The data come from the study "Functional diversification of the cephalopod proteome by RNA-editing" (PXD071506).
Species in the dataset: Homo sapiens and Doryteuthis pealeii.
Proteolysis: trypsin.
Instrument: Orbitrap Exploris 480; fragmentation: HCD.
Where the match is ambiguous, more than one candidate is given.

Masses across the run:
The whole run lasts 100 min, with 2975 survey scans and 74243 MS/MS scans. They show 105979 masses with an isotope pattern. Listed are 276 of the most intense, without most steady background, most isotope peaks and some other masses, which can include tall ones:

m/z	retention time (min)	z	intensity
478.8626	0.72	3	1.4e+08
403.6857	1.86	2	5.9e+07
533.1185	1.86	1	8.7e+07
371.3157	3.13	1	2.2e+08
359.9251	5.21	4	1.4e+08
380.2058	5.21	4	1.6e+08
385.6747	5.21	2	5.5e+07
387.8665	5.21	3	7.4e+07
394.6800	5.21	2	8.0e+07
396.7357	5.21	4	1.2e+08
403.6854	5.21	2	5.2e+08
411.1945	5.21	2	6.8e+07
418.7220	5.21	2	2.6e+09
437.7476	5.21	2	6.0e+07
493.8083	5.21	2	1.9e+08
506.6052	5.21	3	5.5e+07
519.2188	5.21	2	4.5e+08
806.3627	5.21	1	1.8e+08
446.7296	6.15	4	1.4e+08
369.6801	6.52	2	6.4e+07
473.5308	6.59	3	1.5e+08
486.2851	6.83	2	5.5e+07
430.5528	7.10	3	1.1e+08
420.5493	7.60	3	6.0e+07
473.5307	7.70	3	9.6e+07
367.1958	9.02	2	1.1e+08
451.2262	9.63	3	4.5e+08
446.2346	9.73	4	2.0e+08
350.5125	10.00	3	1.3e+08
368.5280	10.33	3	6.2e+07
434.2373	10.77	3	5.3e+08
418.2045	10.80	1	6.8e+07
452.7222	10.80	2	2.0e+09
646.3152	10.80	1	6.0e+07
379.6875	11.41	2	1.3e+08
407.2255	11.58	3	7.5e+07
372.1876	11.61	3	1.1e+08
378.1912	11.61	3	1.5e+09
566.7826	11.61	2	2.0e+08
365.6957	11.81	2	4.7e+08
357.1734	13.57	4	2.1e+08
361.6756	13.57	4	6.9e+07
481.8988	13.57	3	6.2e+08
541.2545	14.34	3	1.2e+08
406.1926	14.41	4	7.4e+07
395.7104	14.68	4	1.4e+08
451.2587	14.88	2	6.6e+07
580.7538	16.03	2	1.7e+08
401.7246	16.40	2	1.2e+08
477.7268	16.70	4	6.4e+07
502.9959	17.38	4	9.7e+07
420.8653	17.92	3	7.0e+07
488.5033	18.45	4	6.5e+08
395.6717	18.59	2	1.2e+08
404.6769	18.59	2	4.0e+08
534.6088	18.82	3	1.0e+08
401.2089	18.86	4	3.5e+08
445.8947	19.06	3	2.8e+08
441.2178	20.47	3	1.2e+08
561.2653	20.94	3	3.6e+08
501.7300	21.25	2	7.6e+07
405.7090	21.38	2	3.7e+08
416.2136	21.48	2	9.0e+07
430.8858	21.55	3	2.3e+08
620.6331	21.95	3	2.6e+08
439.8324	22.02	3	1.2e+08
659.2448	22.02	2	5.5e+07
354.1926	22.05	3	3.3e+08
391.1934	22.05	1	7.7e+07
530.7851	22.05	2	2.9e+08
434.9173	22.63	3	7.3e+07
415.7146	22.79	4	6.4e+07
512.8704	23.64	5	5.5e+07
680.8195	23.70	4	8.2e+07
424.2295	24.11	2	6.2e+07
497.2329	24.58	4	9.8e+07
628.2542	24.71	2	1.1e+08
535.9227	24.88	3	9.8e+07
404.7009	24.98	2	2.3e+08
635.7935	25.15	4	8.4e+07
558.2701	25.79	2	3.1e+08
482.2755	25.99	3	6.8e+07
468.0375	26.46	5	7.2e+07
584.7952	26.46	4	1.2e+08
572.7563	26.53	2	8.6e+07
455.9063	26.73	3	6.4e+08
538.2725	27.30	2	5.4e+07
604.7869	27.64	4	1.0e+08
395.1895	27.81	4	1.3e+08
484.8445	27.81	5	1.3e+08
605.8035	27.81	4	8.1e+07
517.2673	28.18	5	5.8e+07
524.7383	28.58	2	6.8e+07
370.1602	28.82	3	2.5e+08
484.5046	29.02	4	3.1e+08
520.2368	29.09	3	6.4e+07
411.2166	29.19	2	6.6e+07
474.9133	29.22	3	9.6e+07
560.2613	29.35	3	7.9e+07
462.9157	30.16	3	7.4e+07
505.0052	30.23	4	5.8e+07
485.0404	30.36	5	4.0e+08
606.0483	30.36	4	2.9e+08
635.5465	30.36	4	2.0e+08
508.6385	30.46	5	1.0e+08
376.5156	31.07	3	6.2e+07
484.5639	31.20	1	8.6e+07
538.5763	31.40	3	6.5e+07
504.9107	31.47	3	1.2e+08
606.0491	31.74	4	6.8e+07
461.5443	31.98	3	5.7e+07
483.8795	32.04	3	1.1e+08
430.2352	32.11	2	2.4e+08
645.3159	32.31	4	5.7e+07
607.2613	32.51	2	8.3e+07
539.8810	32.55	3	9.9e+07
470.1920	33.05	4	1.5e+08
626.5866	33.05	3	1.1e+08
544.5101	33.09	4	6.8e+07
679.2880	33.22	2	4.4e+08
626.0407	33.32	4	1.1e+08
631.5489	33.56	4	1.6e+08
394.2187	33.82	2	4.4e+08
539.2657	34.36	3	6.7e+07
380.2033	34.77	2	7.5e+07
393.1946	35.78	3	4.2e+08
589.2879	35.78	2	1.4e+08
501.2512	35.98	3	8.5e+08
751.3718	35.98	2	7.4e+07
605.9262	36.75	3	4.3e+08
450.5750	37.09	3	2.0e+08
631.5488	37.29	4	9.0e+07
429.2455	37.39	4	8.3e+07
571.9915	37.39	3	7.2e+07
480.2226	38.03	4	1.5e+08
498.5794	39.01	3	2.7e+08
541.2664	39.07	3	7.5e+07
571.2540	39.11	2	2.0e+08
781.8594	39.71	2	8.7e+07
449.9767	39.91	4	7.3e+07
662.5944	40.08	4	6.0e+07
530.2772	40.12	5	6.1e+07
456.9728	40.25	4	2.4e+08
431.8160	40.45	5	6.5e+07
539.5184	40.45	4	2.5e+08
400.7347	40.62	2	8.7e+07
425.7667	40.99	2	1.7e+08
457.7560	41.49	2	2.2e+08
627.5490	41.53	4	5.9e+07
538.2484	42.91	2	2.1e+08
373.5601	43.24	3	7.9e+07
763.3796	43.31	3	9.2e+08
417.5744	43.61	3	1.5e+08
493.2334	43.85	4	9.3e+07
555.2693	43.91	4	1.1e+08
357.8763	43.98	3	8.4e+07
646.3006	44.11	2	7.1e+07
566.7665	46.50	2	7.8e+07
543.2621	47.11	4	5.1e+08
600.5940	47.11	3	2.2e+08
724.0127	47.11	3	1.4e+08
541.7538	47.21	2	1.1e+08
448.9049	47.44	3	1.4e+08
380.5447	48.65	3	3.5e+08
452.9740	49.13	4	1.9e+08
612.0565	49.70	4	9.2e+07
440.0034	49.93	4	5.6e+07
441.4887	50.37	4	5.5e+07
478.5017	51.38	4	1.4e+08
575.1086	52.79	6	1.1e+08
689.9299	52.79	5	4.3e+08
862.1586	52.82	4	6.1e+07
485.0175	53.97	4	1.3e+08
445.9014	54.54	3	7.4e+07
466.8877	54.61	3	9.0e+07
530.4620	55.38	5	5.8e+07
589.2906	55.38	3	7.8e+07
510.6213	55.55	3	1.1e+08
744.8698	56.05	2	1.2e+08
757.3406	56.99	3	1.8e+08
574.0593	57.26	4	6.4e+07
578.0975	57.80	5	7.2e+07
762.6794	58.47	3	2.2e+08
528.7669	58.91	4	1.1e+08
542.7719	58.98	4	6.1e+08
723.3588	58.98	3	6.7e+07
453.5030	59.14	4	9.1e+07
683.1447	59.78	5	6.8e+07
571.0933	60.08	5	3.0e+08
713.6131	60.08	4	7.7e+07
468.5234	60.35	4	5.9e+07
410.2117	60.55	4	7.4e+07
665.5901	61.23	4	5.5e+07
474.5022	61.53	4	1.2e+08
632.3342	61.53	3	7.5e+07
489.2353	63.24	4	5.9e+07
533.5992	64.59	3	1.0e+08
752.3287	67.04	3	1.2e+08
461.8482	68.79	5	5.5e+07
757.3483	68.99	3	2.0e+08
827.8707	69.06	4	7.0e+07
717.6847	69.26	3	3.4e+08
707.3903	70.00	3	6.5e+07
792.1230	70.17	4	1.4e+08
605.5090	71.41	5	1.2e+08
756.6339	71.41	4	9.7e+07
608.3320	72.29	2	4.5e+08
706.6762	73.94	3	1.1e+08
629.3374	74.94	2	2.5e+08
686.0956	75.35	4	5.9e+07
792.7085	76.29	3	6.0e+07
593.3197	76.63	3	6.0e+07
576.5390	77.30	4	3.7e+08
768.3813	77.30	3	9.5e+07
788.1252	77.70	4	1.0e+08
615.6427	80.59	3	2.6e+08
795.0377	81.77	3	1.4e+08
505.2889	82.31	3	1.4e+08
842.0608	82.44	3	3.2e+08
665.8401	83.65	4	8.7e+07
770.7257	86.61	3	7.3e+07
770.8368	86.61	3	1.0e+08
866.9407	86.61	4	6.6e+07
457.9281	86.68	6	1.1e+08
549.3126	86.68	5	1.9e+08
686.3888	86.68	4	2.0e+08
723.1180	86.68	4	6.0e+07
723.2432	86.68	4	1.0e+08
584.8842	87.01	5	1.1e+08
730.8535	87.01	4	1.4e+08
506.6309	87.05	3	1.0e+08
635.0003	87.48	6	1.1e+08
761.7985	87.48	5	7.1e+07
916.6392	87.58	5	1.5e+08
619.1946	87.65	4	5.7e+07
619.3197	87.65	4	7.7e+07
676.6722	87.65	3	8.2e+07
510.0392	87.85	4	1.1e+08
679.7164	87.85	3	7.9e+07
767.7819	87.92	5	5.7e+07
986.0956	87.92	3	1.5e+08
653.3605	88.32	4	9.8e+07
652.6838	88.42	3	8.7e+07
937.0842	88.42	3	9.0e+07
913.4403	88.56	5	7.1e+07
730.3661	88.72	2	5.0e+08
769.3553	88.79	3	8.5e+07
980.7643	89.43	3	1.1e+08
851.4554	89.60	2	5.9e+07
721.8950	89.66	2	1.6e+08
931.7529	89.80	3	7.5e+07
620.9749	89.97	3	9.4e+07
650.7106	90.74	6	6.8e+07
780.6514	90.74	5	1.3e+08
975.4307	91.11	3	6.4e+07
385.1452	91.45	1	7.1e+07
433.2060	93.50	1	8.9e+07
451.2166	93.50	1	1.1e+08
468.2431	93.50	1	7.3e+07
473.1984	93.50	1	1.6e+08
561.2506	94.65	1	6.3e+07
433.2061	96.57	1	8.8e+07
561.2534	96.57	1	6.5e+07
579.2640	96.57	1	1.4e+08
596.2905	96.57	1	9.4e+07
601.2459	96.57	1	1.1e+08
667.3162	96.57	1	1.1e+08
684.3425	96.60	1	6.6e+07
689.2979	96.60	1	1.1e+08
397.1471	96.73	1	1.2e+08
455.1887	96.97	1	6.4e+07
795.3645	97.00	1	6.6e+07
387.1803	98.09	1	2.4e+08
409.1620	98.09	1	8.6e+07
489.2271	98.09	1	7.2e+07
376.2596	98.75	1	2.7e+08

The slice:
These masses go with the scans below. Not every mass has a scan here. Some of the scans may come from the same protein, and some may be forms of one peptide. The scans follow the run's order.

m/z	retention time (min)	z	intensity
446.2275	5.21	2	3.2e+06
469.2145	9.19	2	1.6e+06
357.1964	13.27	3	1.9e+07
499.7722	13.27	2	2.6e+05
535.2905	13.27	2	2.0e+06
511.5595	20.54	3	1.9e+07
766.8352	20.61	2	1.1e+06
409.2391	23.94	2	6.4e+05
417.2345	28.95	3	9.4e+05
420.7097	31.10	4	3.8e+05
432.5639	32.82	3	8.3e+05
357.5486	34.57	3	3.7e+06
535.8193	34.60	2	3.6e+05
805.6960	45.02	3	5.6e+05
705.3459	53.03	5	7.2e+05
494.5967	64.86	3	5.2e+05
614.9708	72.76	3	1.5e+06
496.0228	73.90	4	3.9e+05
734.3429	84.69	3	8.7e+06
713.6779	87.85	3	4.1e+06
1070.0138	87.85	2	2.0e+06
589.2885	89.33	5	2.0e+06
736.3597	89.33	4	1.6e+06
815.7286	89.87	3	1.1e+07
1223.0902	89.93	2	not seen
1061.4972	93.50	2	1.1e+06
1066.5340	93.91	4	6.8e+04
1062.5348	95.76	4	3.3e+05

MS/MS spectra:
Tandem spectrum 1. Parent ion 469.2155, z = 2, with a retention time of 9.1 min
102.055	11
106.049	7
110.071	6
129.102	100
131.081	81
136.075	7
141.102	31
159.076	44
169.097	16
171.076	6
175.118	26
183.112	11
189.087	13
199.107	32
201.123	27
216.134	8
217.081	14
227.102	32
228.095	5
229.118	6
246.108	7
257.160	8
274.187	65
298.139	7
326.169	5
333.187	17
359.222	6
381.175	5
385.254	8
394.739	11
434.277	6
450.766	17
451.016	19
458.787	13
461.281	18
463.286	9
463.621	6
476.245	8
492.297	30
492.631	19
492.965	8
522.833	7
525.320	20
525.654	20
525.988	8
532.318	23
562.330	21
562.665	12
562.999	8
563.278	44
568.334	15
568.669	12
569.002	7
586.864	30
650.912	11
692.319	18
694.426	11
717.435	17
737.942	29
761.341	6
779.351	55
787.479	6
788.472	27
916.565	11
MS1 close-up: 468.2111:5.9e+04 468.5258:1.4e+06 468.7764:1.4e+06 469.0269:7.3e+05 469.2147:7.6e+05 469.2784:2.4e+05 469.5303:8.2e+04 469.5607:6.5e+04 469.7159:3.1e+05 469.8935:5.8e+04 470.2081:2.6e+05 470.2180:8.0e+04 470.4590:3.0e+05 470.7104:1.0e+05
Fragment annotation:
mz,ion
175.118,y1
476.245,y4
563.278,y5
692.319,y6
779.351,y7
159.076,b2
246.108,b3
761.341,y7-H2O
381.175,y7-H2O^2
228.095,b3-H2O
131.081,a2
102.055,immonium E
Putative peptide: TGSESSVDR (prob. 0.85); else anything else (prob. 0.15)

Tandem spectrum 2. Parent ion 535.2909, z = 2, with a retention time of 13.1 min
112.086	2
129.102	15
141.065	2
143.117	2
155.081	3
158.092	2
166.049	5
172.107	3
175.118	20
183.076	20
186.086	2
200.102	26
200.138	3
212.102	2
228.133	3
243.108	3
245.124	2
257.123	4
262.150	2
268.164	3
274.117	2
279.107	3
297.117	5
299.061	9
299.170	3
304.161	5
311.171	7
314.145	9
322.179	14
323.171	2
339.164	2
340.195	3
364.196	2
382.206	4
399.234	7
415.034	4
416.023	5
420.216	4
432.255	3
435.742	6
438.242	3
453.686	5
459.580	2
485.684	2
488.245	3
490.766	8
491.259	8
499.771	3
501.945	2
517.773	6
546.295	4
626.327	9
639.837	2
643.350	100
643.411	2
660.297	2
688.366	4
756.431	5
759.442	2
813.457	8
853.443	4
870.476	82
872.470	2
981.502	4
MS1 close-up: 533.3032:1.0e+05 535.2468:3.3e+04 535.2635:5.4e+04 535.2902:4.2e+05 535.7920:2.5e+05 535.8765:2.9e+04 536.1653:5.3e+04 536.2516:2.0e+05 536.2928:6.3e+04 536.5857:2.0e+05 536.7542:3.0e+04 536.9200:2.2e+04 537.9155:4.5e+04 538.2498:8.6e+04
Fragment annotation:
mz,ion
175.118,y1
304.161,y2
432.255,y3
546.295,y4
643.350,y5
322.179,y5^2
756.431,y6
813.457,y7
870.476,y8
435.742,y8^2
499.771,y9^2
200.102,b2
257.123,b3
314.145,b4
158.092,y1-NH3
626.327,y5-NH3
853.443,y8-NH3
981.502,y9-NH3
490.766,y9-H2O^2
491.259,y9-NH3^2
183.076,b2-NH3
297.117,b4-NH3
172.107,a2
186.086,int QG
212.102,int PN
228.133,int GGI
243.108,int QGG
268.164,int GIP
340.195,int PNK
382.206,int GIPN
112.086,immonium R-NH3
Putative peptide: AQGGIPNKER (prob. 0.99)

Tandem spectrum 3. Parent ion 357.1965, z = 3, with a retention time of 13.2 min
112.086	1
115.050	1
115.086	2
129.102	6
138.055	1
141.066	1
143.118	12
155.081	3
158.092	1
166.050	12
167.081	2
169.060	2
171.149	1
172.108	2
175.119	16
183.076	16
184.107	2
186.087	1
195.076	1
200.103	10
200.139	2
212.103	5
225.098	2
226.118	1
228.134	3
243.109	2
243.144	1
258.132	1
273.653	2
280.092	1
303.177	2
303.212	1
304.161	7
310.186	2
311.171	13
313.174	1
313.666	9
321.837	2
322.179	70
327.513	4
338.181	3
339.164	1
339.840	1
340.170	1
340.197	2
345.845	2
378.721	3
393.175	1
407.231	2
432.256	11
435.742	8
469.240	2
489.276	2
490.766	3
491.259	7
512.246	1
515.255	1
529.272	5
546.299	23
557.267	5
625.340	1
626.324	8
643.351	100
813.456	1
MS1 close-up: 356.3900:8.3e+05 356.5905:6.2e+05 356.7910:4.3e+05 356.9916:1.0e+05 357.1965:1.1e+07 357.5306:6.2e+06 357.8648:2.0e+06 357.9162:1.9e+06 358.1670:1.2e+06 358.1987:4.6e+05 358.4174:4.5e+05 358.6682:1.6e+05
The same neutral mass as scan 2, at another charge and at about the same time. Recurring here: scan 2's y1, y2, y3, y4, y5, y5^2, y7 and y8^2.
Fragment annotation:
mz,ion
175.119,y1
304.161,y2
432.256,y3
546.299,y4
273.653,y4^2
643.351,y5
322.179,y5^2
378.721,y6^2
813.456,y7
407.231,y7^2
435.742,y8^2
200.103,b2
158.092,y1-NH3
529.272,y4-NH3
625.340,y5-H2O
626.324,y5-NH3
313.174,y5-H2O^2
313.666,y5-NH3^2
490.766,y9-H2O^2
491.259,y9-NH3^2
183.076,b2-NH3
172.108,a2
115.050,int GG
184.107,int PN-CO
186.087,int QG
212.103,int PN
228.134,int GGI
243.109,int QGG
243.144,int NK
340.197,int PNK
469.240,int PNKE
112.086,immonium R-NH3
Putative peptide: AQGGIPNKER (prob. 0.99)

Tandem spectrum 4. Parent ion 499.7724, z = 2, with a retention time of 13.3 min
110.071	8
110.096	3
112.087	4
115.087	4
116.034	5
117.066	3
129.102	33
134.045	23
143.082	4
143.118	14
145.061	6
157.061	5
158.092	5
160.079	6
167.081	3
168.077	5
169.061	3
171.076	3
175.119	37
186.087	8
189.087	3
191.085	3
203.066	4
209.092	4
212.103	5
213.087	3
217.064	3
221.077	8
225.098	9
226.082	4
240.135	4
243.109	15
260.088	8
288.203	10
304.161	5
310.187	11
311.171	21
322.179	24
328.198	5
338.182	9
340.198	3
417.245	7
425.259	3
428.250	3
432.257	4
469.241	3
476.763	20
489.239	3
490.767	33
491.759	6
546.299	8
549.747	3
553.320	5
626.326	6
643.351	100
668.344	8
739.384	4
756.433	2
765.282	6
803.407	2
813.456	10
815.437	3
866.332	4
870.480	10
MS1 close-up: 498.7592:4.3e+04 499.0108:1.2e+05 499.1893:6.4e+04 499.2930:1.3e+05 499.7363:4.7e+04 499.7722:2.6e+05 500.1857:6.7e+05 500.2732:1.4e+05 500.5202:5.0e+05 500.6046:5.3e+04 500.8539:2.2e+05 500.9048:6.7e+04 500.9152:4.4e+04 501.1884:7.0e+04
Against scan 2, the neutral mass is about 71.04 Da lighter. The two peak together, so the shorter may have broken off the longer in the ion source. Recurring here: that scan's y2, y3, y4, y5, y5^2, y6, y7 and y8. Shifted by that mass: that scan's b3 to 186.087 (b2 here), b4 to 243.109 (b3 here).
Fragment annotation:
mz,ion
175.119,y1
304.161,y2
432.257,y3
546.299,y4
643.351,y5
322.179,y5^2
756.433,y6
813.456,y7
870.480,y8
186.087,b2
243.109,b3
626.326,y5-NH3
168.077,b2-H2O
169.061,b2-NH3
225.098,b3-H2O
226.082,b3-NH3
338.182,b4-H2O
158.092,a2
490.767,p-H2O^2
212.103,int PN
340.198,int PNK
469.241,int PNKE
112.087,immonium R-NH3
Putative peptide: QGGIPNKER (prob. 0.99)

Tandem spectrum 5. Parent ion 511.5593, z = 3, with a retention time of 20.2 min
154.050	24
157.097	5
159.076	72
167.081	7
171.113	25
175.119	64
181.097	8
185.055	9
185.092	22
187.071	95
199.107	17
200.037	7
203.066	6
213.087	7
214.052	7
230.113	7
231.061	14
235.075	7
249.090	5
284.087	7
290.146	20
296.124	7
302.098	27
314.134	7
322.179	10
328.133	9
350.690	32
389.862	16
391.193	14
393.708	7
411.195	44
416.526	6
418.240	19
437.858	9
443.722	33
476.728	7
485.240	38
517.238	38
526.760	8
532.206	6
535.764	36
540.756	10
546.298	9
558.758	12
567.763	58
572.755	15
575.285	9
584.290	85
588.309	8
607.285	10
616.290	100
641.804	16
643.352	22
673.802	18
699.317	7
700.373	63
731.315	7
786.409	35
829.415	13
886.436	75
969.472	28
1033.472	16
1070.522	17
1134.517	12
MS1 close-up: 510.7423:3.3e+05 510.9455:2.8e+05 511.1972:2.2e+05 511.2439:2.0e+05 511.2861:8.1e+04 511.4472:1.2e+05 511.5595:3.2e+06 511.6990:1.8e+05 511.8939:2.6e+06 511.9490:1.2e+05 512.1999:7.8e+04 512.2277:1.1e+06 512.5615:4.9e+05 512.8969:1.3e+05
Fragment annotation:
mz,ion
175.119,y1
290.146,y2
418.240,y3
546.298,y4
643.352,y5
322.179,y5^2
700.373,y6
350.690,y6^2
829.415,y7
886.436,y8
443.722,y8^2
1033.472,y9
517.238,y9^2
1134.517,y10
567.763,y10^2
616.290,y11^2
411.195,y11^3
673.802,y12^2
731.315,y13^2
187.071,b2
302.098,b3
969.472,y9-CH4SO
485.240,y9-CH4SO^2
1070.522,y10-CH4SO
535.764,y10-CH4SO^2
558.758,y10-H2O^2
584.290,y11-CH4SO^2
607.285,y11-H2O^2
641.804,y12-CH4SO^2
699.317,y13-CH4SO^2
284.087,b3-H2O
159.076,a2
171.113,int PT-CO
181.097,int PT-H2O
185.092,int DP-CO
199.107,int PT
203.066,int DD-CO
213.087,int DP
231.061,int DD
249.090,int TM[+15.9949]
296.124,int DPT-H2O
314.134,int DPT
532.206,int PTM[+15.9949]GE
Putative peptide: ADDPTM[+15.9949]GEGPQKDR (prob. 0.99)

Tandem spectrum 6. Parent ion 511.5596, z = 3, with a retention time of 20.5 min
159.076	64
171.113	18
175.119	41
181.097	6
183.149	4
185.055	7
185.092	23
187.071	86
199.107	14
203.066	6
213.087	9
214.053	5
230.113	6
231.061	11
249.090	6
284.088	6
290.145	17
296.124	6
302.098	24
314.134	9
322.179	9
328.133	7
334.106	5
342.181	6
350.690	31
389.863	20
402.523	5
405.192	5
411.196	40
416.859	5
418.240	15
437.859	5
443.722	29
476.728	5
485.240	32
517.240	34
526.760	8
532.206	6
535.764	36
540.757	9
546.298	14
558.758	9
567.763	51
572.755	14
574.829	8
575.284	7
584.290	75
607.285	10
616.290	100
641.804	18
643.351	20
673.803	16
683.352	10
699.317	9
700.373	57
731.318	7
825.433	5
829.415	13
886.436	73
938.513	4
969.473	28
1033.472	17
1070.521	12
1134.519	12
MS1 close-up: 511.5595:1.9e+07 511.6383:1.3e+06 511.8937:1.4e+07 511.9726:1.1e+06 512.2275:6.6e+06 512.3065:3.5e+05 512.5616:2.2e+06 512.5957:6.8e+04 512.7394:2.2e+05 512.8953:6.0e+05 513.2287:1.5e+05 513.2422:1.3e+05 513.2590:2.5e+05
Same precursor as scan 5 and at about the same time. Recurring here: scan 5's y9, y9^2, y10, y10^2, y11^2, y11^3, y12^2 and y13^2.
Fragment annotation:
mz,ion
175.119,y1
290.145,y2
418.240,y3
546.298,y4
643.351,y5
322.179,y5^2
700.373,y6
350.690,y6^2
829.415,y7
886.436,y8
443.722,y8^2
1033.472,y9
517.240,y9^2
1134.519,y10
567.763,y10^2
616.290,y11^2
411.196,y11^3
673.803,y12^2
731.318,y13^2
187.071,b2
302.098,b3
683.352,y6-NH3
342.181,y6-NH3^2
969.473,y9-CH4SO
485.240,y9-CH4SO^2
1070.521,y10-CH4SO
535.764,y10-CH4SO^2
558.758,y10-H2O^2
584.290,y11-CH4SO^2
607.285,y11-H2O^2
641.804,y12-CH4SO^2
699.317,y13-CH4SO^2
284.088,b3-H2O
159.076,a2
171.113,int PT-CO
181.097,int PT-H2O
185.092,int DP-CO
199.107,int PT
203.066,int DD-CO
213.087,int DP
231.061,int DD
249.090,int TM[+15.9949]
296.124,int DPT-H2O
314.134,int DPT
334.106,int M[+15.9949]GE
532.206,int PTM[+15.9949]GE
Putative peptide: ADDPTM[+15.9949]GEGPQKDR (prob. 0.99)

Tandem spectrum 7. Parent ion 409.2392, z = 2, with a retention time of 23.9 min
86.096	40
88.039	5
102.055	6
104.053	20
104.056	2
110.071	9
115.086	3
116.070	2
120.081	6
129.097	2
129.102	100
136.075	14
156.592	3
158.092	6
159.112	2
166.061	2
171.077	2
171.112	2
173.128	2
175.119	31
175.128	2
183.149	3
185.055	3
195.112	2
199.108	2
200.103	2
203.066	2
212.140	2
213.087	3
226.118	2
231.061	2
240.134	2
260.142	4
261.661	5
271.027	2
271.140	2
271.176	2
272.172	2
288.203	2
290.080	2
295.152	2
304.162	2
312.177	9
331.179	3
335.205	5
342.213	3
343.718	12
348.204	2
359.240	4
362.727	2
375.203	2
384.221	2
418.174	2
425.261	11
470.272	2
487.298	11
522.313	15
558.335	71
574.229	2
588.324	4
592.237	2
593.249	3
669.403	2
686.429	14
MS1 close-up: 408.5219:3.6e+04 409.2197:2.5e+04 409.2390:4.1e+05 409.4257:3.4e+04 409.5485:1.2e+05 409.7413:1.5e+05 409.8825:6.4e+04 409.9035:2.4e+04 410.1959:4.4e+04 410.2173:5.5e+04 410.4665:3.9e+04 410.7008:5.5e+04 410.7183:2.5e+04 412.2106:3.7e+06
Fragment annotation:
mz,ion
175.119,y1
288.203,y2
359.240,y3
487.298,y4
558.335,y5
686.429,y6
343.718,y6^2
260.142,b2
331.179,b3
158.092,y1-NH3
271.176,y2-NH3
342.213,y3-NH3
470.272,y4-NH3
669.403,y6-NH3
335.205,y6-NH3^2
200.103,int AQ
271.140,int AQA
384.221,int AQAL
86.096,immonium L/I
104.053,immonium M
Putative peptide: MKAQALR (prob. 0.99)

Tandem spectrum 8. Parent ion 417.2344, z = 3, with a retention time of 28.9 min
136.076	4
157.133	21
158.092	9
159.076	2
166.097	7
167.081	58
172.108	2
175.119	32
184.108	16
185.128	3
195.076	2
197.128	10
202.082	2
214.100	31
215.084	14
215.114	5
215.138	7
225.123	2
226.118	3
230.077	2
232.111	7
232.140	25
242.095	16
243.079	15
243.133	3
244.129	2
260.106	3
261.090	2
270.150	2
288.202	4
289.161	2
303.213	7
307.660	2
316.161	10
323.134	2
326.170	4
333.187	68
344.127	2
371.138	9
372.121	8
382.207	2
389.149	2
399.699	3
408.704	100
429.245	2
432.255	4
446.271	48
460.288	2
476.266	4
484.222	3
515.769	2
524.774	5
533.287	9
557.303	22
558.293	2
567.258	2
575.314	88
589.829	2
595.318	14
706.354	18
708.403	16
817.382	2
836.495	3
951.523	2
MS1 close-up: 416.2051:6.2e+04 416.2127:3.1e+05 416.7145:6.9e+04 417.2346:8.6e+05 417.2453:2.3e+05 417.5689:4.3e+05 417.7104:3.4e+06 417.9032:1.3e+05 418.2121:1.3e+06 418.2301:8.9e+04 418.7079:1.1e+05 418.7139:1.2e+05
Fragment annotation:
mz,ion
175.119,y1
303.213,y2
432.255,y3
595.318,y4
708.403,y5
836.495,y6
951.523,y7
476.266,y7^2
533.287,y8^2
589.829,y9^2
185.128,b2
158.092,y1-NH3
289.161,y4-H2O^2
524.774,y8-NH3^2
157.133,a2
136.076,immonium Y
Putative peptide: ALNDKLYEKR (prob. 0.99)

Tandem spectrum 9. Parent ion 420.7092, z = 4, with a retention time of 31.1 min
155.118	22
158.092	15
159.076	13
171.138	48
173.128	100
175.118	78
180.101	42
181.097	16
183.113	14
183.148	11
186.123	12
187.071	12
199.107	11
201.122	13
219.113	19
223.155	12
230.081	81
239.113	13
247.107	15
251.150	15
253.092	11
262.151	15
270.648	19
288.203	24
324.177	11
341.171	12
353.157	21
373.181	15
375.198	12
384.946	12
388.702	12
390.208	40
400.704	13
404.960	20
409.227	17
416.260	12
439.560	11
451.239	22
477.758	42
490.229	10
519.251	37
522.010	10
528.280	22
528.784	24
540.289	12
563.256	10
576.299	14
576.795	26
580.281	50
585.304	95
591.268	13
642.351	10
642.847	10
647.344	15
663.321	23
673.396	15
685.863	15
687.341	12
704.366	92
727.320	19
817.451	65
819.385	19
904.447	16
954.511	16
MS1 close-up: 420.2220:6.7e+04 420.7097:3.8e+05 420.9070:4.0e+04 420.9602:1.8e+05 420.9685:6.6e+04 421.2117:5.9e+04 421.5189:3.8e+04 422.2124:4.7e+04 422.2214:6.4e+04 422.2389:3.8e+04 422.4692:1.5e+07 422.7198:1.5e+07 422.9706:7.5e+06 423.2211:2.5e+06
Fragment annotation:
mz,ion
175.118,y1
262.151,y2
390.208,y3
519.251,y4
647.344,y5
324.177,y5^2
704.366,y6
817.451,y7
409.227,y7^2
954.511,y8
477.758,y8^2
528.280,y9^2
585.304,y10^2
158.092,y1-NH3
373.181,y3-NH3
687.341,y6-NH3
576.299,y10-H2O^2
576.795,y10-NH3^2
247.107,b2-CH4SO
173.128,int SI-CO
183.113,int SI-H2O
186.123,int GK
201.122,int SI
223.155,int HL-CO
239.113,int TH
251.150,int HL
353.157,int NTH
528.784,y9^2 13C
Putative peptide: YM[+15.9949]SINTHLGKEQSR (prob. 0.99)

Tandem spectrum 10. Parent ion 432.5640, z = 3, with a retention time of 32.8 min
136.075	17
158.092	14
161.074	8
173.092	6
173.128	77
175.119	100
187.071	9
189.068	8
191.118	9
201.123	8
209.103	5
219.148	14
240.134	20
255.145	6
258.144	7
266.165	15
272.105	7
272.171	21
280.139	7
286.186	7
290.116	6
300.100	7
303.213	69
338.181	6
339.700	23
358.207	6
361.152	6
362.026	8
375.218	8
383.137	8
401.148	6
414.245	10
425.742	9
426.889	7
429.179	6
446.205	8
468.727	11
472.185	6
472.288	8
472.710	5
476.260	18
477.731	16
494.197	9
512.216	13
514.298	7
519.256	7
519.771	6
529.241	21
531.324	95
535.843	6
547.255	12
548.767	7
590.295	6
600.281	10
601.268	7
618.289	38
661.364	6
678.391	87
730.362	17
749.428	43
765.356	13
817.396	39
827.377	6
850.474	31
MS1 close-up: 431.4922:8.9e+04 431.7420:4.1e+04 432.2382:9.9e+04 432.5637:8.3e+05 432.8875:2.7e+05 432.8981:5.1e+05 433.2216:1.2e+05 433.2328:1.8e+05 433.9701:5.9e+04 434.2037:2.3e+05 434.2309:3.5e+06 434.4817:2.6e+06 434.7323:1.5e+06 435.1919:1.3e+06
Fragment annotation:
mz,ion
175.119,y1
303.213,y2
531.324,y4
266.165,y4^2
678.391,y5
339.700,y5^2
749.428,y6
375.218,y6^2
850.474,y7
425.742,y7^2
519.771,y9^2
258.144,b2
446.205,b4
547.255,b5
618.289,b6
765.356,b7
158.092,y1-NH3
286.186,y2-NH3
414.245,y3-H2O
514.298,y4-NH3
661.364,y5-NH3
240.134,b2-H2O
429.179,b4-NH3
529.241,b5-H2O
600.281,b6-H2O
601.268,b6-NH3
519.256,a5
590.295,a6
426.889,p-NH3^3
161.074,int GM-CO
173.092,int TA
187.071,int EG
189.068,int GM
272.105,int GMT-H2O
290.116,int GMT
361.152,int GMTA
Putative peptide: KEGMTAFVEKR (prob. 0.99)

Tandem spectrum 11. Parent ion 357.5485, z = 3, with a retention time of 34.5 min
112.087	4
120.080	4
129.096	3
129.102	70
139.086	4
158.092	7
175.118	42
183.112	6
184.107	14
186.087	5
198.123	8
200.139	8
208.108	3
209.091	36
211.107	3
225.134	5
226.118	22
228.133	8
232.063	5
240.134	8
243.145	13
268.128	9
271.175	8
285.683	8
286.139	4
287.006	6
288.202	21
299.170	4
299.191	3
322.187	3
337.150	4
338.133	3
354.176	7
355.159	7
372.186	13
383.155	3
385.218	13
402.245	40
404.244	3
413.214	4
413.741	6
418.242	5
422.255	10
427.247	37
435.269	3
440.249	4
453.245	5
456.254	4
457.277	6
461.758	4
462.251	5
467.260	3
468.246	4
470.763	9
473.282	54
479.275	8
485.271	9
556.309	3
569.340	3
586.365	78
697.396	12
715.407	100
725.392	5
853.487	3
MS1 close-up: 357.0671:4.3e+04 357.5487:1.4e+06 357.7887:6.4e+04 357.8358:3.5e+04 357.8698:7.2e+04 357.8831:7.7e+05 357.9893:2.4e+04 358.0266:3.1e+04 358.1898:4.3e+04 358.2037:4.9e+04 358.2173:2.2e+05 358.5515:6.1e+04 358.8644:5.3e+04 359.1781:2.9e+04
Fragment annotation:
mz,ion
175.118,y1
288.202,y2
402.245,y3
473.282,y4
586.365,y5
715.407,y6
422.255,y7^2
479.275,y8^2
228.133,b2
485.271,b4
158.092,y1-NH3
271.175,y2-NH3
385.218,y3-NH3
456.254,y4-NH3
569.340,y5-NH3
697.396,y6-H2O
413.741,y7-NH3^2
470.763,y8-NH3^2
211.107,b2-NH3
467.260,b4-H2O
468.246,b4-NH3
440.249,b8-NH3^2
200.139,a2
457.277,a4
186.087,int AN
243.145,int NK
299.170,int LAN
354.176,int NKE-H2O
372.186,int NKE
112.087,immonium R-NH3
Putative peptide: INKELANIR (prob. 0.99)

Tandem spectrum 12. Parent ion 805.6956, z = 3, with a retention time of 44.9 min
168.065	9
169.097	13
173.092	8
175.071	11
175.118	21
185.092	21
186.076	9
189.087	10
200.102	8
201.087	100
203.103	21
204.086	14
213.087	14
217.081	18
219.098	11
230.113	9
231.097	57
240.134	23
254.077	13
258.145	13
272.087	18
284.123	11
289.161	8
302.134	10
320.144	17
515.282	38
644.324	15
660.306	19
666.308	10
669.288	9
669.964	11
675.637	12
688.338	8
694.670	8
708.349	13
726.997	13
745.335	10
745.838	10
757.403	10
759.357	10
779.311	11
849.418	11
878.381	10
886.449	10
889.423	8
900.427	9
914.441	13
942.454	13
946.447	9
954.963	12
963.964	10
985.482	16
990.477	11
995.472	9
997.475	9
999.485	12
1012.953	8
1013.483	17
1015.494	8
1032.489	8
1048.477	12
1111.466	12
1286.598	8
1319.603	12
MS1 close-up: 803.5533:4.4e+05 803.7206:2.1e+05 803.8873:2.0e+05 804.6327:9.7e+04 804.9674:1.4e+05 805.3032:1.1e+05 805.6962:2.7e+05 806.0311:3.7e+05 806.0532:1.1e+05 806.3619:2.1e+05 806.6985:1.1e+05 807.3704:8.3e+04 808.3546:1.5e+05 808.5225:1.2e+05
Fragment annotation: no ion series assigned
Putative peptide: no confident match

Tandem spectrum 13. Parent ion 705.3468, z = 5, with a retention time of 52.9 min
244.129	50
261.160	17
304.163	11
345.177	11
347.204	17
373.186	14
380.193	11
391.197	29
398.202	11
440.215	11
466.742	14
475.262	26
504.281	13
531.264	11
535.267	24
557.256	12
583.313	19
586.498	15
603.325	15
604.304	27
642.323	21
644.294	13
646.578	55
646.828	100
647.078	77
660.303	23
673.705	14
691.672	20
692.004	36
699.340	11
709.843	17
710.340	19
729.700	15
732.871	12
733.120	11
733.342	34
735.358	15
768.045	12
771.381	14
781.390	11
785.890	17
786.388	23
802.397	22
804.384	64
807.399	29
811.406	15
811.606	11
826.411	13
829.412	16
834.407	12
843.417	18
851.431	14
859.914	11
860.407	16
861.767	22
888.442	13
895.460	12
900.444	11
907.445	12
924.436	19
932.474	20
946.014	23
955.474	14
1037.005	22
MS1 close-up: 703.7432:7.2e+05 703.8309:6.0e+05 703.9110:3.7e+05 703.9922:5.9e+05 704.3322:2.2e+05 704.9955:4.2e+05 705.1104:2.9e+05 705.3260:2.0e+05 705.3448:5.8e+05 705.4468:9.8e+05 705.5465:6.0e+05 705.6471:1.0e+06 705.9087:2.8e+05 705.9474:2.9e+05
Fragment annotation: no ion series assigned
Putative peptide: unassigned

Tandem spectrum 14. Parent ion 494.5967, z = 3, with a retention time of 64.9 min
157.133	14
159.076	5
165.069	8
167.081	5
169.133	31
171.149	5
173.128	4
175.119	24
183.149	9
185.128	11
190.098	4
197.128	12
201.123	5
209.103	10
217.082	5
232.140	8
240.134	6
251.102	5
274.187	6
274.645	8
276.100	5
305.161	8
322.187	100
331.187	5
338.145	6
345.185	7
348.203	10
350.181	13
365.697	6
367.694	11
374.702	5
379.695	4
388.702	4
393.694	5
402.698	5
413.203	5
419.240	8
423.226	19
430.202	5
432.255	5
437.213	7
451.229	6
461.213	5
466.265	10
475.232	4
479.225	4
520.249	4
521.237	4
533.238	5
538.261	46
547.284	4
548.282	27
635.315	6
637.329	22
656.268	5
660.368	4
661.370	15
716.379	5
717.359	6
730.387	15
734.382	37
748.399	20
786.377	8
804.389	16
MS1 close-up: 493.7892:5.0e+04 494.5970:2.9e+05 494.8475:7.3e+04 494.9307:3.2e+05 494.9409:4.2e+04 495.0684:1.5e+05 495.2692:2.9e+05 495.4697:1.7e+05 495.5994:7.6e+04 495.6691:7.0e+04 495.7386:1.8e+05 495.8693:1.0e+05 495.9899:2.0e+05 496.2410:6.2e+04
Fragment annotation:
mz,ion
175.119,y1
322.187,y2
437.213,y3
538.261,y4
637.329,y5
734.382,y6
367.694,y6^2
348.203,b3
419.240,b4
548.282,b5
274.645,b5^2
661.370,b6
331.187,b6^2
748.399,b7
374.702,b7^2
423.226,b8^2
305.161,y2-NH3
520.249,y4-H2O
521.237,y4-NH3
717.359,y6-NH3
804.389,y7-NH3
402.698,y7-NH3^2
730.387,b7-H2O
365.697,b7-H2O^2
183.149,a2
169.133,int PV-CO
173.128,int LS-CO
197.128,int PV
201.123,int LS
209.103,int HA
217.082,int TD
338.145,int HAE
413.203,int PVTD
451.229,int IHAE
Putative peptide: PIHAELSPVTDFR (prob. 0.99)

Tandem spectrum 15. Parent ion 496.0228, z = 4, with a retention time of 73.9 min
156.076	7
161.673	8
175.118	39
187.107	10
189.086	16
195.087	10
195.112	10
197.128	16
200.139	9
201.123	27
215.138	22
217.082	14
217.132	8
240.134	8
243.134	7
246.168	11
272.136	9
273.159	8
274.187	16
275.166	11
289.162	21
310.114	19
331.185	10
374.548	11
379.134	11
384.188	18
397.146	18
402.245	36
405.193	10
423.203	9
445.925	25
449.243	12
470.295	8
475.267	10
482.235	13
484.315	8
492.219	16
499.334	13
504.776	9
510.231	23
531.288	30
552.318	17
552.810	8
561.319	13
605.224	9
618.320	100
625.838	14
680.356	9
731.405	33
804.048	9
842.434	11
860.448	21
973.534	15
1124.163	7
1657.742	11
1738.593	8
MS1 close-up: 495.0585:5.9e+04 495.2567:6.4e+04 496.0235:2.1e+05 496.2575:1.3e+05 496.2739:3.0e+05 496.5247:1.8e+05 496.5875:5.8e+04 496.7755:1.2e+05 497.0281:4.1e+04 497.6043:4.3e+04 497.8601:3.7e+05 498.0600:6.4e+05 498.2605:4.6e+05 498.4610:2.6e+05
Fragment annotation:
mz,ion
175.118,y1
289.162,y2
402.245,y3
531.288,y4
618.320,y5
731.405,y6
860.448,y7
973.534,y8
195.087,b2
310.114,b3
397.146,b4
510.231,b5
384.188,b7^2
504.776,b9^2
561.319,b10^2
374.548,b10^3
625.838,b11^2
272.136,y2-NH3
842.434,y7-H2O
379.134,b4-H2O
492.219,b5-H2O
552.318,b10-H2O^2
552.810,b10-NH3^2
482.235,a5
189.086,int SE-CO
201.123,int SL
215.138,int EI-CO
217.082,int SE
243.134,int EI
484.315,int LKEI
Putative peptide: HGDSLKEIKIEISELNR (prob. 0.99)

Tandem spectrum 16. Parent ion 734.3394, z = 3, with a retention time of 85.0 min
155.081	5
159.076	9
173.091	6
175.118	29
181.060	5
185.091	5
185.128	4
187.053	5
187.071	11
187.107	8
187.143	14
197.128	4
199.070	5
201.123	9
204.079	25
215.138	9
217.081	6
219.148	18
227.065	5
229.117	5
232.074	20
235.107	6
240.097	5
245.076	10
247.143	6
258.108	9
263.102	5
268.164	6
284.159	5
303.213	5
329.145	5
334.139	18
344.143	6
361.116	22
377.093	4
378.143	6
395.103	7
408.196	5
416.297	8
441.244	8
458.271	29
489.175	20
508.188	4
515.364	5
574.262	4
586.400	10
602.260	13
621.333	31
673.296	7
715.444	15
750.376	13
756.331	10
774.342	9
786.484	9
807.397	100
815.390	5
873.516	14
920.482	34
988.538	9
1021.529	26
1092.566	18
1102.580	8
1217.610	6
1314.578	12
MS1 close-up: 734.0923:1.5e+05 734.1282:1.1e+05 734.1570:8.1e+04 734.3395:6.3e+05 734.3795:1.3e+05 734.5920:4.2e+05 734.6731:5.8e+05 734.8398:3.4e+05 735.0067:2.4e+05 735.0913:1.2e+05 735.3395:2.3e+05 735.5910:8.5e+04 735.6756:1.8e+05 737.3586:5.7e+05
Fragment annotation:
mz,ion
175.118,y1
458.271,y4
621.333,y5
750.376,y6
807.397,y7
920.482,y8
1021.529,y9
1092.566,y10
1314.578,y11
232.074,b2
361.116,b3
489.175,b4
602.260,b5
673.296,b6
774.342,b7
441.244,y4-NH3
756.331,b7-H2O
204.079,a2
574.262,a5
155.081,int AT-H2O
159.076,int GE-CO
173.091,int AT
185.091,int PS
185.128,int IA
187.071,int GE
187.107,int SV
187.143,int TL-CO
197.128,int TL-H2O
215.138,int TL
240.097,int EQ-H2O
258.108,int EQ
284.159,int PSV
329.145,int AEQ
377.093,int C[+119.0041]AT-H2O
395.103,int C[+119.0041]AT
508.188,int ATLC[+119.0041]
Putative peptide: C[+57.0215]AEQIATLC[+119.0041]ATLGEYPSVR (prob. 0.90)

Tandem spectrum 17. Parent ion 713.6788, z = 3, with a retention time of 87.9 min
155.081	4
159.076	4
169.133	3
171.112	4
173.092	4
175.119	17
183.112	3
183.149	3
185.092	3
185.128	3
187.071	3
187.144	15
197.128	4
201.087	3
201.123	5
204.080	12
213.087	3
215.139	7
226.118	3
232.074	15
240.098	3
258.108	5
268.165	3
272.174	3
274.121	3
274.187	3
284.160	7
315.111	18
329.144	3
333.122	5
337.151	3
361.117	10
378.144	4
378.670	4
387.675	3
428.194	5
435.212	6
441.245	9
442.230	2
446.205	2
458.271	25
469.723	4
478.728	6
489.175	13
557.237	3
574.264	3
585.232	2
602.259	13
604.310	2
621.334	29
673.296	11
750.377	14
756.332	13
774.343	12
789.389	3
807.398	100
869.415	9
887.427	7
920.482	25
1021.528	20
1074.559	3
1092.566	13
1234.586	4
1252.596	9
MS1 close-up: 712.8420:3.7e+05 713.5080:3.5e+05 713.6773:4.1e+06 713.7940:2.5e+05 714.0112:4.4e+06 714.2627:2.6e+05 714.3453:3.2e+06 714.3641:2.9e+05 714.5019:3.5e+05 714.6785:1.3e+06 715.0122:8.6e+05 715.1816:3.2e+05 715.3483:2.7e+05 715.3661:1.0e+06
Against scan 16, the neutral mass is about 61.98 Da lighter. The peaks in common include scan 16's y1, y4, y5, y6, y7, y8, y9 and y10. Moved by the same mass: that scan's y11 to 1252.596.
Fragment annotation:
mz,ion
175.119,y1
274.187,y2
458.271,y4
621.334,y5
750.377,y6
807.398,y7
920.482,y8
1021.528,y9
1092.566,y10
1252.596,y11
232.074,b2
361.117,b3
489.175,b4
602.259,b5
673.296,b6
774.343,b7
887.427,b8
441.245,y4-NH3
604.310,y5-NH3
789.389,y7-H2O
1074.559,y10-H2O
1234.586,y11-H2O
585.232,b5-NH3
756.332,b7-H2O
869.415,b8-H2O
204.080,a2
333.122,a3
574.264,a5
155.081,int AT-H2O
159.076,int GE-CO
171.112,int LG
173.092,int AT
185.092,int PS
185.128,int IA
187.071,int GE
187.144,int TL-CO
197.128,int TL-H2O
201.087,int AE
215.139,int TL
240.098,int EQ-H2O
258.108,int EQ
274.121,int LC[+57.0215]
284.160,int PSV
329.144,int AEQ
442.230,int AEQI
446.205,int ATLC[+57.0215]
Putative peptide: C[+57.0215]AEQIATLC[+57.0215]ATLGEYPSVR (prob. 0.99)

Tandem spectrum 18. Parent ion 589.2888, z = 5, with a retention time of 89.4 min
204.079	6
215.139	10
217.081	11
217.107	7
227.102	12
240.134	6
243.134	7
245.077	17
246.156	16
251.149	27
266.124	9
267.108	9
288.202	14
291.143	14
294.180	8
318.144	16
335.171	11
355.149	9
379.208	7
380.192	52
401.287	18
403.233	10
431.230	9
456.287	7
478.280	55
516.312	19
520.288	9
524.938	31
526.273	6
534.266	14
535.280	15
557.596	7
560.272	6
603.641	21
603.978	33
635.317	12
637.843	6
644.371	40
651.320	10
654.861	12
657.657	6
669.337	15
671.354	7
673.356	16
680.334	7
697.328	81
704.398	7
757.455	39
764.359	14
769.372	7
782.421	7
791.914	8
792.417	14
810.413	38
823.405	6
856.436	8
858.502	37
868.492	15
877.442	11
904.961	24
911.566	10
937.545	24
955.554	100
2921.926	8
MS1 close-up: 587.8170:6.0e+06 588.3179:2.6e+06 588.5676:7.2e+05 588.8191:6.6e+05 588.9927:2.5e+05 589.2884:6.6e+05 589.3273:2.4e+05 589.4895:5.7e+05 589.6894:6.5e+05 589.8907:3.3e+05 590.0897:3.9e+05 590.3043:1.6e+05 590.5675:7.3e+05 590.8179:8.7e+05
Fragment annotation:
mz,ion
246.156,y2
535.280,y5
823.405,y7
791.914,y13^2
856.436,y14^2
904.961,y15^2
603.641,y15^3
266.124,b3
379.208,b4
526.273,b5
431.230,y4-NH3
603.978,y15^3 13C
792.417,y13^2 13C
Putative peptide: GAHIFFTEAC[+57.0215]PEELFKELC[+57.0215]KSTTAR (prob. 0.90)

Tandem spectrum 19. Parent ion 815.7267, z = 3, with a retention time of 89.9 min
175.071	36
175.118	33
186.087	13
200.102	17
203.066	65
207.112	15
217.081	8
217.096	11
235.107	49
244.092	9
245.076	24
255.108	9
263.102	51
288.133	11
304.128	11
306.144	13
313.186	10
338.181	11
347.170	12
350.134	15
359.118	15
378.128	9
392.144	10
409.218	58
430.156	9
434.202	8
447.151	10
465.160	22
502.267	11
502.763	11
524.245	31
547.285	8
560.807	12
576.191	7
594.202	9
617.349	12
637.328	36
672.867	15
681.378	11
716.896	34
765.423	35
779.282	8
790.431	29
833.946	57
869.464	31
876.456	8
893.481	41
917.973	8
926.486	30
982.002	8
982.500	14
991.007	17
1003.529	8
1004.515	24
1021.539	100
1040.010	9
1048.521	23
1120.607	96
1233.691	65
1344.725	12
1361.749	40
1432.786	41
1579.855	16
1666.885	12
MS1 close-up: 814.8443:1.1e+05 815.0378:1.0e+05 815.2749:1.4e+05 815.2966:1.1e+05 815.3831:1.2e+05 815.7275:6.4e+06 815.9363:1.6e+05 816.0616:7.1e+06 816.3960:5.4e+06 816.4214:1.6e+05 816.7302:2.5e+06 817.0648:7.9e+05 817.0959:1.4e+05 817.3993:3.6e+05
Fragment annotation:
mz,ion
175.118,y1
338.181,y2
409.218,y3
524.245,y4
637.328,y5
765.423,y6
893.481,y7
1021.539,y8
1120.607,y9
560.807,y9^2
1233.691,y10
617.349,y10^2
1361.749,y11
681.378,y11^2
1432.786,y12
716.896,y12^2
1579.855,y13
790.431,y13^2
1666.885,y14
833.946,y14^2
869.464,y15^2
926.486,y16^2
991.007,y17^2
1048.521,y18^2
203.066,b2
350.134,b3
465.160,b4
594.202,b5
779.282,b7
876.456,y7-NH3
1003.529,y8-H2O
1004.515,y8-NH3
502.267,y8-H2O^2
502.763,y8-NH3^2
1344.725,y11-NH3
672.867,y11-NH3^2
917.973,y16-NH3^2
982.002,y17-H2O^2
982.500,y17-NH3^2
1040.010,y18-NH3^2
447.151,b4-H2O
576.191,b5-H2O
175.071,a2
186.087,int NA
200.102,int AQ
207.112,int SF-CO
217.081,int DE-CO
217.096,int SF-H2O
235.107,int SF
244.092,int EN
245.076,int DE
263.102,int DF
288.133,int ASF-H2O
306.144,int ASF
313.186,int AQL
347.170,int FAQ
359.118,int DEN
378.128,int DFD
392.144,int FDE
430.156,int DENA
434.202,int SFAQ
Putative peptide: SDFDENASFAQLVQQKLDAYR (prob. 0.99)

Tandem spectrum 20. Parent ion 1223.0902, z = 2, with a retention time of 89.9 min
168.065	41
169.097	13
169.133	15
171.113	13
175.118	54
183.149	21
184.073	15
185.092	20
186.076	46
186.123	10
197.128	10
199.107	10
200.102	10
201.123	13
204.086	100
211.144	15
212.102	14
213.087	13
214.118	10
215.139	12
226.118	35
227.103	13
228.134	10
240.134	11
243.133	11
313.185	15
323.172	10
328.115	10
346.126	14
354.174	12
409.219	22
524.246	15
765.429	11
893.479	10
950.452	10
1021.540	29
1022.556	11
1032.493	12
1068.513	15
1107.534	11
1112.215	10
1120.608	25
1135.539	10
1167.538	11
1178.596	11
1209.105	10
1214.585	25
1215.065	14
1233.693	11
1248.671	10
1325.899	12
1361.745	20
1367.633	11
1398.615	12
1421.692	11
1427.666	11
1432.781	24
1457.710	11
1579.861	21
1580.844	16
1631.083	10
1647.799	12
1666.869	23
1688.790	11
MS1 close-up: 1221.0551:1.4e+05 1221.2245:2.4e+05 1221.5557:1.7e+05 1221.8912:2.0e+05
Same neutral mass as scan 19, in a different charge state and at about the same time. Shared peaks include that scan's y7, y8, y9, y10, y11, y12, y13 and y14.
Fragment annotation:
mz,ion
175.118,y1
409.219,y3
524.246,y4
765.429,y6
893.479,y7
1021.540,y8
1120.608,y9
1233.693,y10
1361.745,y11
1432.781,y12
1579.861,y13
1666.869,y14
1214.585,p-NH3^2
313.185,int AQL
Putative peptide: SDFDENASFAQLVQQKLDAYR (prob. 0.99)

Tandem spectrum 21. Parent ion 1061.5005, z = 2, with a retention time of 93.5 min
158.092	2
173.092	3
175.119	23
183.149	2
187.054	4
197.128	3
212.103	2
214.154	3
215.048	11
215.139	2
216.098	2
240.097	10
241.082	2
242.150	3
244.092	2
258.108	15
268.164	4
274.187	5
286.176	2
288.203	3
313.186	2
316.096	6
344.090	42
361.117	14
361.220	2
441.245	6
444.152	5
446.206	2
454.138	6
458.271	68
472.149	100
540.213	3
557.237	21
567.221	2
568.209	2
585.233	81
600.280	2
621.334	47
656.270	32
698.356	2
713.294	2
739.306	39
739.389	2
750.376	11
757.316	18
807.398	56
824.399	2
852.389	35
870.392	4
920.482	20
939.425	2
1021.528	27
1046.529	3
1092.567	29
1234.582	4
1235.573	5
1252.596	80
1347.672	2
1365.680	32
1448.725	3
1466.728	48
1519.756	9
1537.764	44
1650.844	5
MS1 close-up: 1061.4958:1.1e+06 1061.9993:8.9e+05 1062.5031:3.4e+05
Relative to scan 17, the neutral mass is about 17.03 Da lighter. Shared peaks include scan 17's y4, y5, y6, y7, y8, y9, y10 and y11. Shifted by that mass: that scan's b2 to 215.048, b3 to 344.090, b4 to 472.149, b5 to 585.233, b6 to 656.270.
Fragment annotation:
mz,ion
175.119,y1
274.187,y2
361.220,y3
458.271,y4
621.334,y5
750.376,y6
807.398,y7
920.482,y8
1021.528,y9
1092.567,y10
1252.596,y11
1365.680,y12
1466.728,y13
1537.764,y14
1650.844,y15
215.048,b2
344.090,b3
472.149,b4
585.233,b5
656.270,b6
757.316,b7
870.392,b8
158.092,y1-NH3
441.245,y4-NH3
1234.582,y11-H2O
1235.573,y11-NH3
1347.672,y12-H2O
1448.725,y13-H2O
1519.756,y14-H2O
454.138,b4-H2O
567.221,b5-H2O
568.209,b5-NH3
739.306,b7-H2O
852.389,b8-H2O
187.054,a2
316.096,a3
444.152,a4
557.237,a5
173.092,int AT
197.128,int TL-H2O
214.154,int QI-CO
215.139,int TL
240.097,int EQ-H2O
242.150,int QI
258.108,int EQ
268.164,int IAT-H2O
286.176,int IAT
313.186,int QIA
446.206,int ATLC[+57.0215]
Putative peptide: C[+39.9949]AEQIATLC[+57.0215]ATLGEYPSVR (prob. 0.75); else anything else (prob. 0.25)

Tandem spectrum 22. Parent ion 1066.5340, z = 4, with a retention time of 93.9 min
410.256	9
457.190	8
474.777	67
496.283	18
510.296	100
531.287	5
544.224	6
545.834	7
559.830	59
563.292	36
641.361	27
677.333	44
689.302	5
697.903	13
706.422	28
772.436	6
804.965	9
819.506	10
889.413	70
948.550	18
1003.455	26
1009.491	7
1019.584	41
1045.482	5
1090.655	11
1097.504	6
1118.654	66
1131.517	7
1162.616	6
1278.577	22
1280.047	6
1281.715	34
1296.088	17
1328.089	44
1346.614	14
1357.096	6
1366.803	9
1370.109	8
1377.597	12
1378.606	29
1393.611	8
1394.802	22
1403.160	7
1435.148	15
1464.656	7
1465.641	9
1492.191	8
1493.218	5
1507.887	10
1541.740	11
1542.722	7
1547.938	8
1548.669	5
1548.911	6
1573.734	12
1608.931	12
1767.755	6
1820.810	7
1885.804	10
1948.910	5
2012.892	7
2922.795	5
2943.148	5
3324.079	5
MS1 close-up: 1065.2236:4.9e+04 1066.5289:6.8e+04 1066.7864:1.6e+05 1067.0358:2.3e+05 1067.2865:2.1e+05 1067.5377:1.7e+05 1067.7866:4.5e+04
Fragment annotation:
mz,ion
563.292,y4
677.333,y5
889.413,y7
1003.455,y8
1131.517,y9
1278.577,y10
1393.611,y11
1464.656,y12
2012.892,y16
1328.089,y22^2
1378.606,y23^2
1435.148,y24^2
496.283,b4
706.422,b6
819.506,b7
410.256,b7^2
948.550,b8
474.777,b8^2
1019.584,b9
510.296,b9^2
1118.654,b10
559.830,b10^2
1281.715,b11
641.361,b11^2
1394.802,b12
697.903,b12^2
1507.887,b13
1608.931,b14
804.965,b14^2
1296.088,y22-CH4SO^2
1346.614,y23-CH4SO^2
1370.109,y23-NH3^2
1403.160,y24-CH4SO^2
1090.655,a10
1366.803,a12
457.190,int PTEE
544.224,int PTEES
Putative peptide: REPLPLLEAVYLITPTEESVKC[+57.0215]LM[+15.9949]ADFQNPDNPQYR (prob. 0.99)

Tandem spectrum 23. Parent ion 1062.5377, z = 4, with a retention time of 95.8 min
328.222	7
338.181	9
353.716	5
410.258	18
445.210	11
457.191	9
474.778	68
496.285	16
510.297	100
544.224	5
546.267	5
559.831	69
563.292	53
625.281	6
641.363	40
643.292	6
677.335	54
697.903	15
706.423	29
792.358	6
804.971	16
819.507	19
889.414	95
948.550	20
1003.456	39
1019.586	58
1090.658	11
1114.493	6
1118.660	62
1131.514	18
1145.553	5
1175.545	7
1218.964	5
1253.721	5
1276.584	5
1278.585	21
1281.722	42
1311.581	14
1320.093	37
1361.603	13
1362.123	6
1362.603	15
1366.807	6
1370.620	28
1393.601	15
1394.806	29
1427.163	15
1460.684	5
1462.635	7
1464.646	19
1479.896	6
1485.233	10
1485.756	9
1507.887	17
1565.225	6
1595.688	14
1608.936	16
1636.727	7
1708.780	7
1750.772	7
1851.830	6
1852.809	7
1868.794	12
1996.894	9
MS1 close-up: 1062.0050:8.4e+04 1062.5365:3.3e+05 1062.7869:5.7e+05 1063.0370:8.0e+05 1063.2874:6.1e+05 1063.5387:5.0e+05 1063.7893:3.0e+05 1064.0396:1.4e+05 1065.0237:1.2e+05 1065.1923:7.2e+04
Relative to scan 22, this peptide measures about 15.99 Da lighter. Recurring here: scan 22's y4, y5, y7, y8, y9, y10, y11 and y12. Moved by the same mass, divided by the ion's charge: scan 22's y16 to 1996.894, y22^2 to 1320.093, y23^2 to 1370.620, y24^2 to 1427.163.
Fragment annotation:
mz,ion
338.181,y2
563.292,y4
677.335,y5
792.358,y6
889.414,y7
445.210,y7^2
1003.456,y8
1131.514,y9
1278.585,y10
1393.601,y11
1464.646,y12
1595.688,y13
1708.780,y14
1868.794,y15
1996.894,y16
1320.093,y22^2
1370.620,y23^2
1427.163,y24^2
1565.225,y26^2
496.285,b4
706.423,b6
353.716,b6^2
819.507,b7
410.258,b7^2
948.550,b8
474.778,b8^2
1019.586,b9
510.297,b9^2
1118.660,b10
559.831,b10^2
1281.722,b11
641.363,b11^2
1394.806,b12
697.903,b12^2
1507.887,b13
1608.936,b14
804.971,b14^2
546.267,y4-NH3
1114.493,y9-NH3
1311.581,y22-NH3^2
1361.603,y23-H2O^2
1090.658,a10
1253.721,a11
1366.807,a12
1479.896,a13
328.222,int LIT
457.191,int PTEE
544.224,int PTEES
643.292,int PTEESV
Putative peptide: REPLPLLEAVYLITPTEESVKC[+57.0215]LMADFQNPDNPQYR (prob. 0.99)

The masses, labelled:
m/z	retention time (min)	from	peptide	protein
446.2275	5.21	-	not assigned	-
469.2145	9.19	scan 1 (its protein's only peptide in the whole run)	TGSESSVDR	COPG2 (rests on one peptide)
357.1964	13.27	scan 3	AQGGIPNKER	Sec1-like protein (O62547)
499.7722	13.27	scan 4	QGGIPNKER	Sec1-like protein (O62547)
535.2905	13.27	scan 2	AQGGIPNKER	Sec1-like protein (O62547)
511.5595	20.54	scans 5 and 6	ADDPTM[+15.9949]GEGPQKDR	Sec1-like protein (O62547)
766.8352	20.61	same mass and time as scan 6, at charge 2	ADDPTM[+15.9949]GEGPQKDR	Sec1-like protein (O62547)
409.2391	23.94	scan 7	MKAQALR	HSP90AA1 (or a close relative)
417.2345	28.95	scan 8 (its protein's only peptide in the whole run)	ALNDKLYEKR	VAC14 (rests on one peptide)
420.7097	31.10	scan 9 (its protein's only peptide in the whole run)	YM[+15.9949]SINTHLGKEQSR	CSNK1G1 (or a close relative) (rests on one peptide)
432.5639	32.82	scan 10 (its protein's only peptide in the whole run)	KEGMTAFVEKR	ECHS1 (rests on one peptide)
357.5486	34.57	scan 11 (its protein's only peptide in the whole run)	INKELANIR	AP2A1 (or a close relative) (rests on one peptide)
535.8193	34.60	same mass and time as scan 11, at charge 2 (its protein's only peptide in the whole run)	INKELANIR	AP2A1 (or a close relative) (rests on one peptide)
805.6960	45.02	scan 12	not assigned	-
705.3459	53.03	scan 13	not assigned	-
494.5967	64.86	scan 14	PIHAELSPVTDFR	U2AF1
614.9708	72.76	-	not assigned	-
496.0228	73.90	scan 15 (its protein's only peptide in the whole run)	HGDSLKEIKIEISELNR	KRT2 (or a close relative) (rests on one peptide)
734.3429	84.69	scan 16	C[+57.0215]AEQIATLC[+119.0041]ATLGEYPSVR	Sec1-like protein (O62547)
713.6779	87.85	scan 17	C[+57.0215]AEQIATLC[+57.0215]ATLGEYPSVR	Sec1-like protein (O62547)
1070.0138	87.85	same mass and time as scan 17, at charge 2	C[+57.0215]AEQIATLC[+57.0215]ATLGEYPSVR	Sec1-like protein (O62547)
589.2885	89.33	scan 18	GAHIFFTEAC[+57.0215]PEELFKELC[+57.0215]KSTTAR	Sec1-like protein (O62547)
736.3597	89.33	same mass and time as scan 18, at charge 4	GAHIFFTEAC[+57.0215]PEELFKELC[+57.0215]KSTTAR	Sec1-like protein (O62547)
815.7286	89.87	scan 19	SDFDENASFAQLVQQKLDAYR	Sec1-like protein (O62547)
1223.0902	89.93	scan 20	SDFDENASFAQLVQQKLDAYR	Sec1-like protein (O62547)
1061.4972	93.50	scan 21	C[+39.9949]AEQIATLC[+57.0215]ATLGEYPSVR (uncertain)	Sec1-like protein (O62547), if the peptide is right
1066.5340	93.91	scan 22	REPLPLLEAVYLITPTEESVKC[+57.0215]LM[+15.9949]ADFQNPDNPQYR	Sec1-like protein (O62547)
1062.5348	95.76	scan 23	REPLPLLEAVYLITPTEESVKC[+57.0215]LMADFQNPDNPQYR	Sec1-like protein (O62547)

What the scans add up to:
- Scans 2, 3, 4, 5, 6, 16, 17, 18, 19, 20, 22 and 23: 7 peptides of Sec1-like protein (O62547, Doryteuthis pealeii). These scans cover residues 62-122, 159-187 and 190-224 of its 591 residues. Scan 21 may belong here too.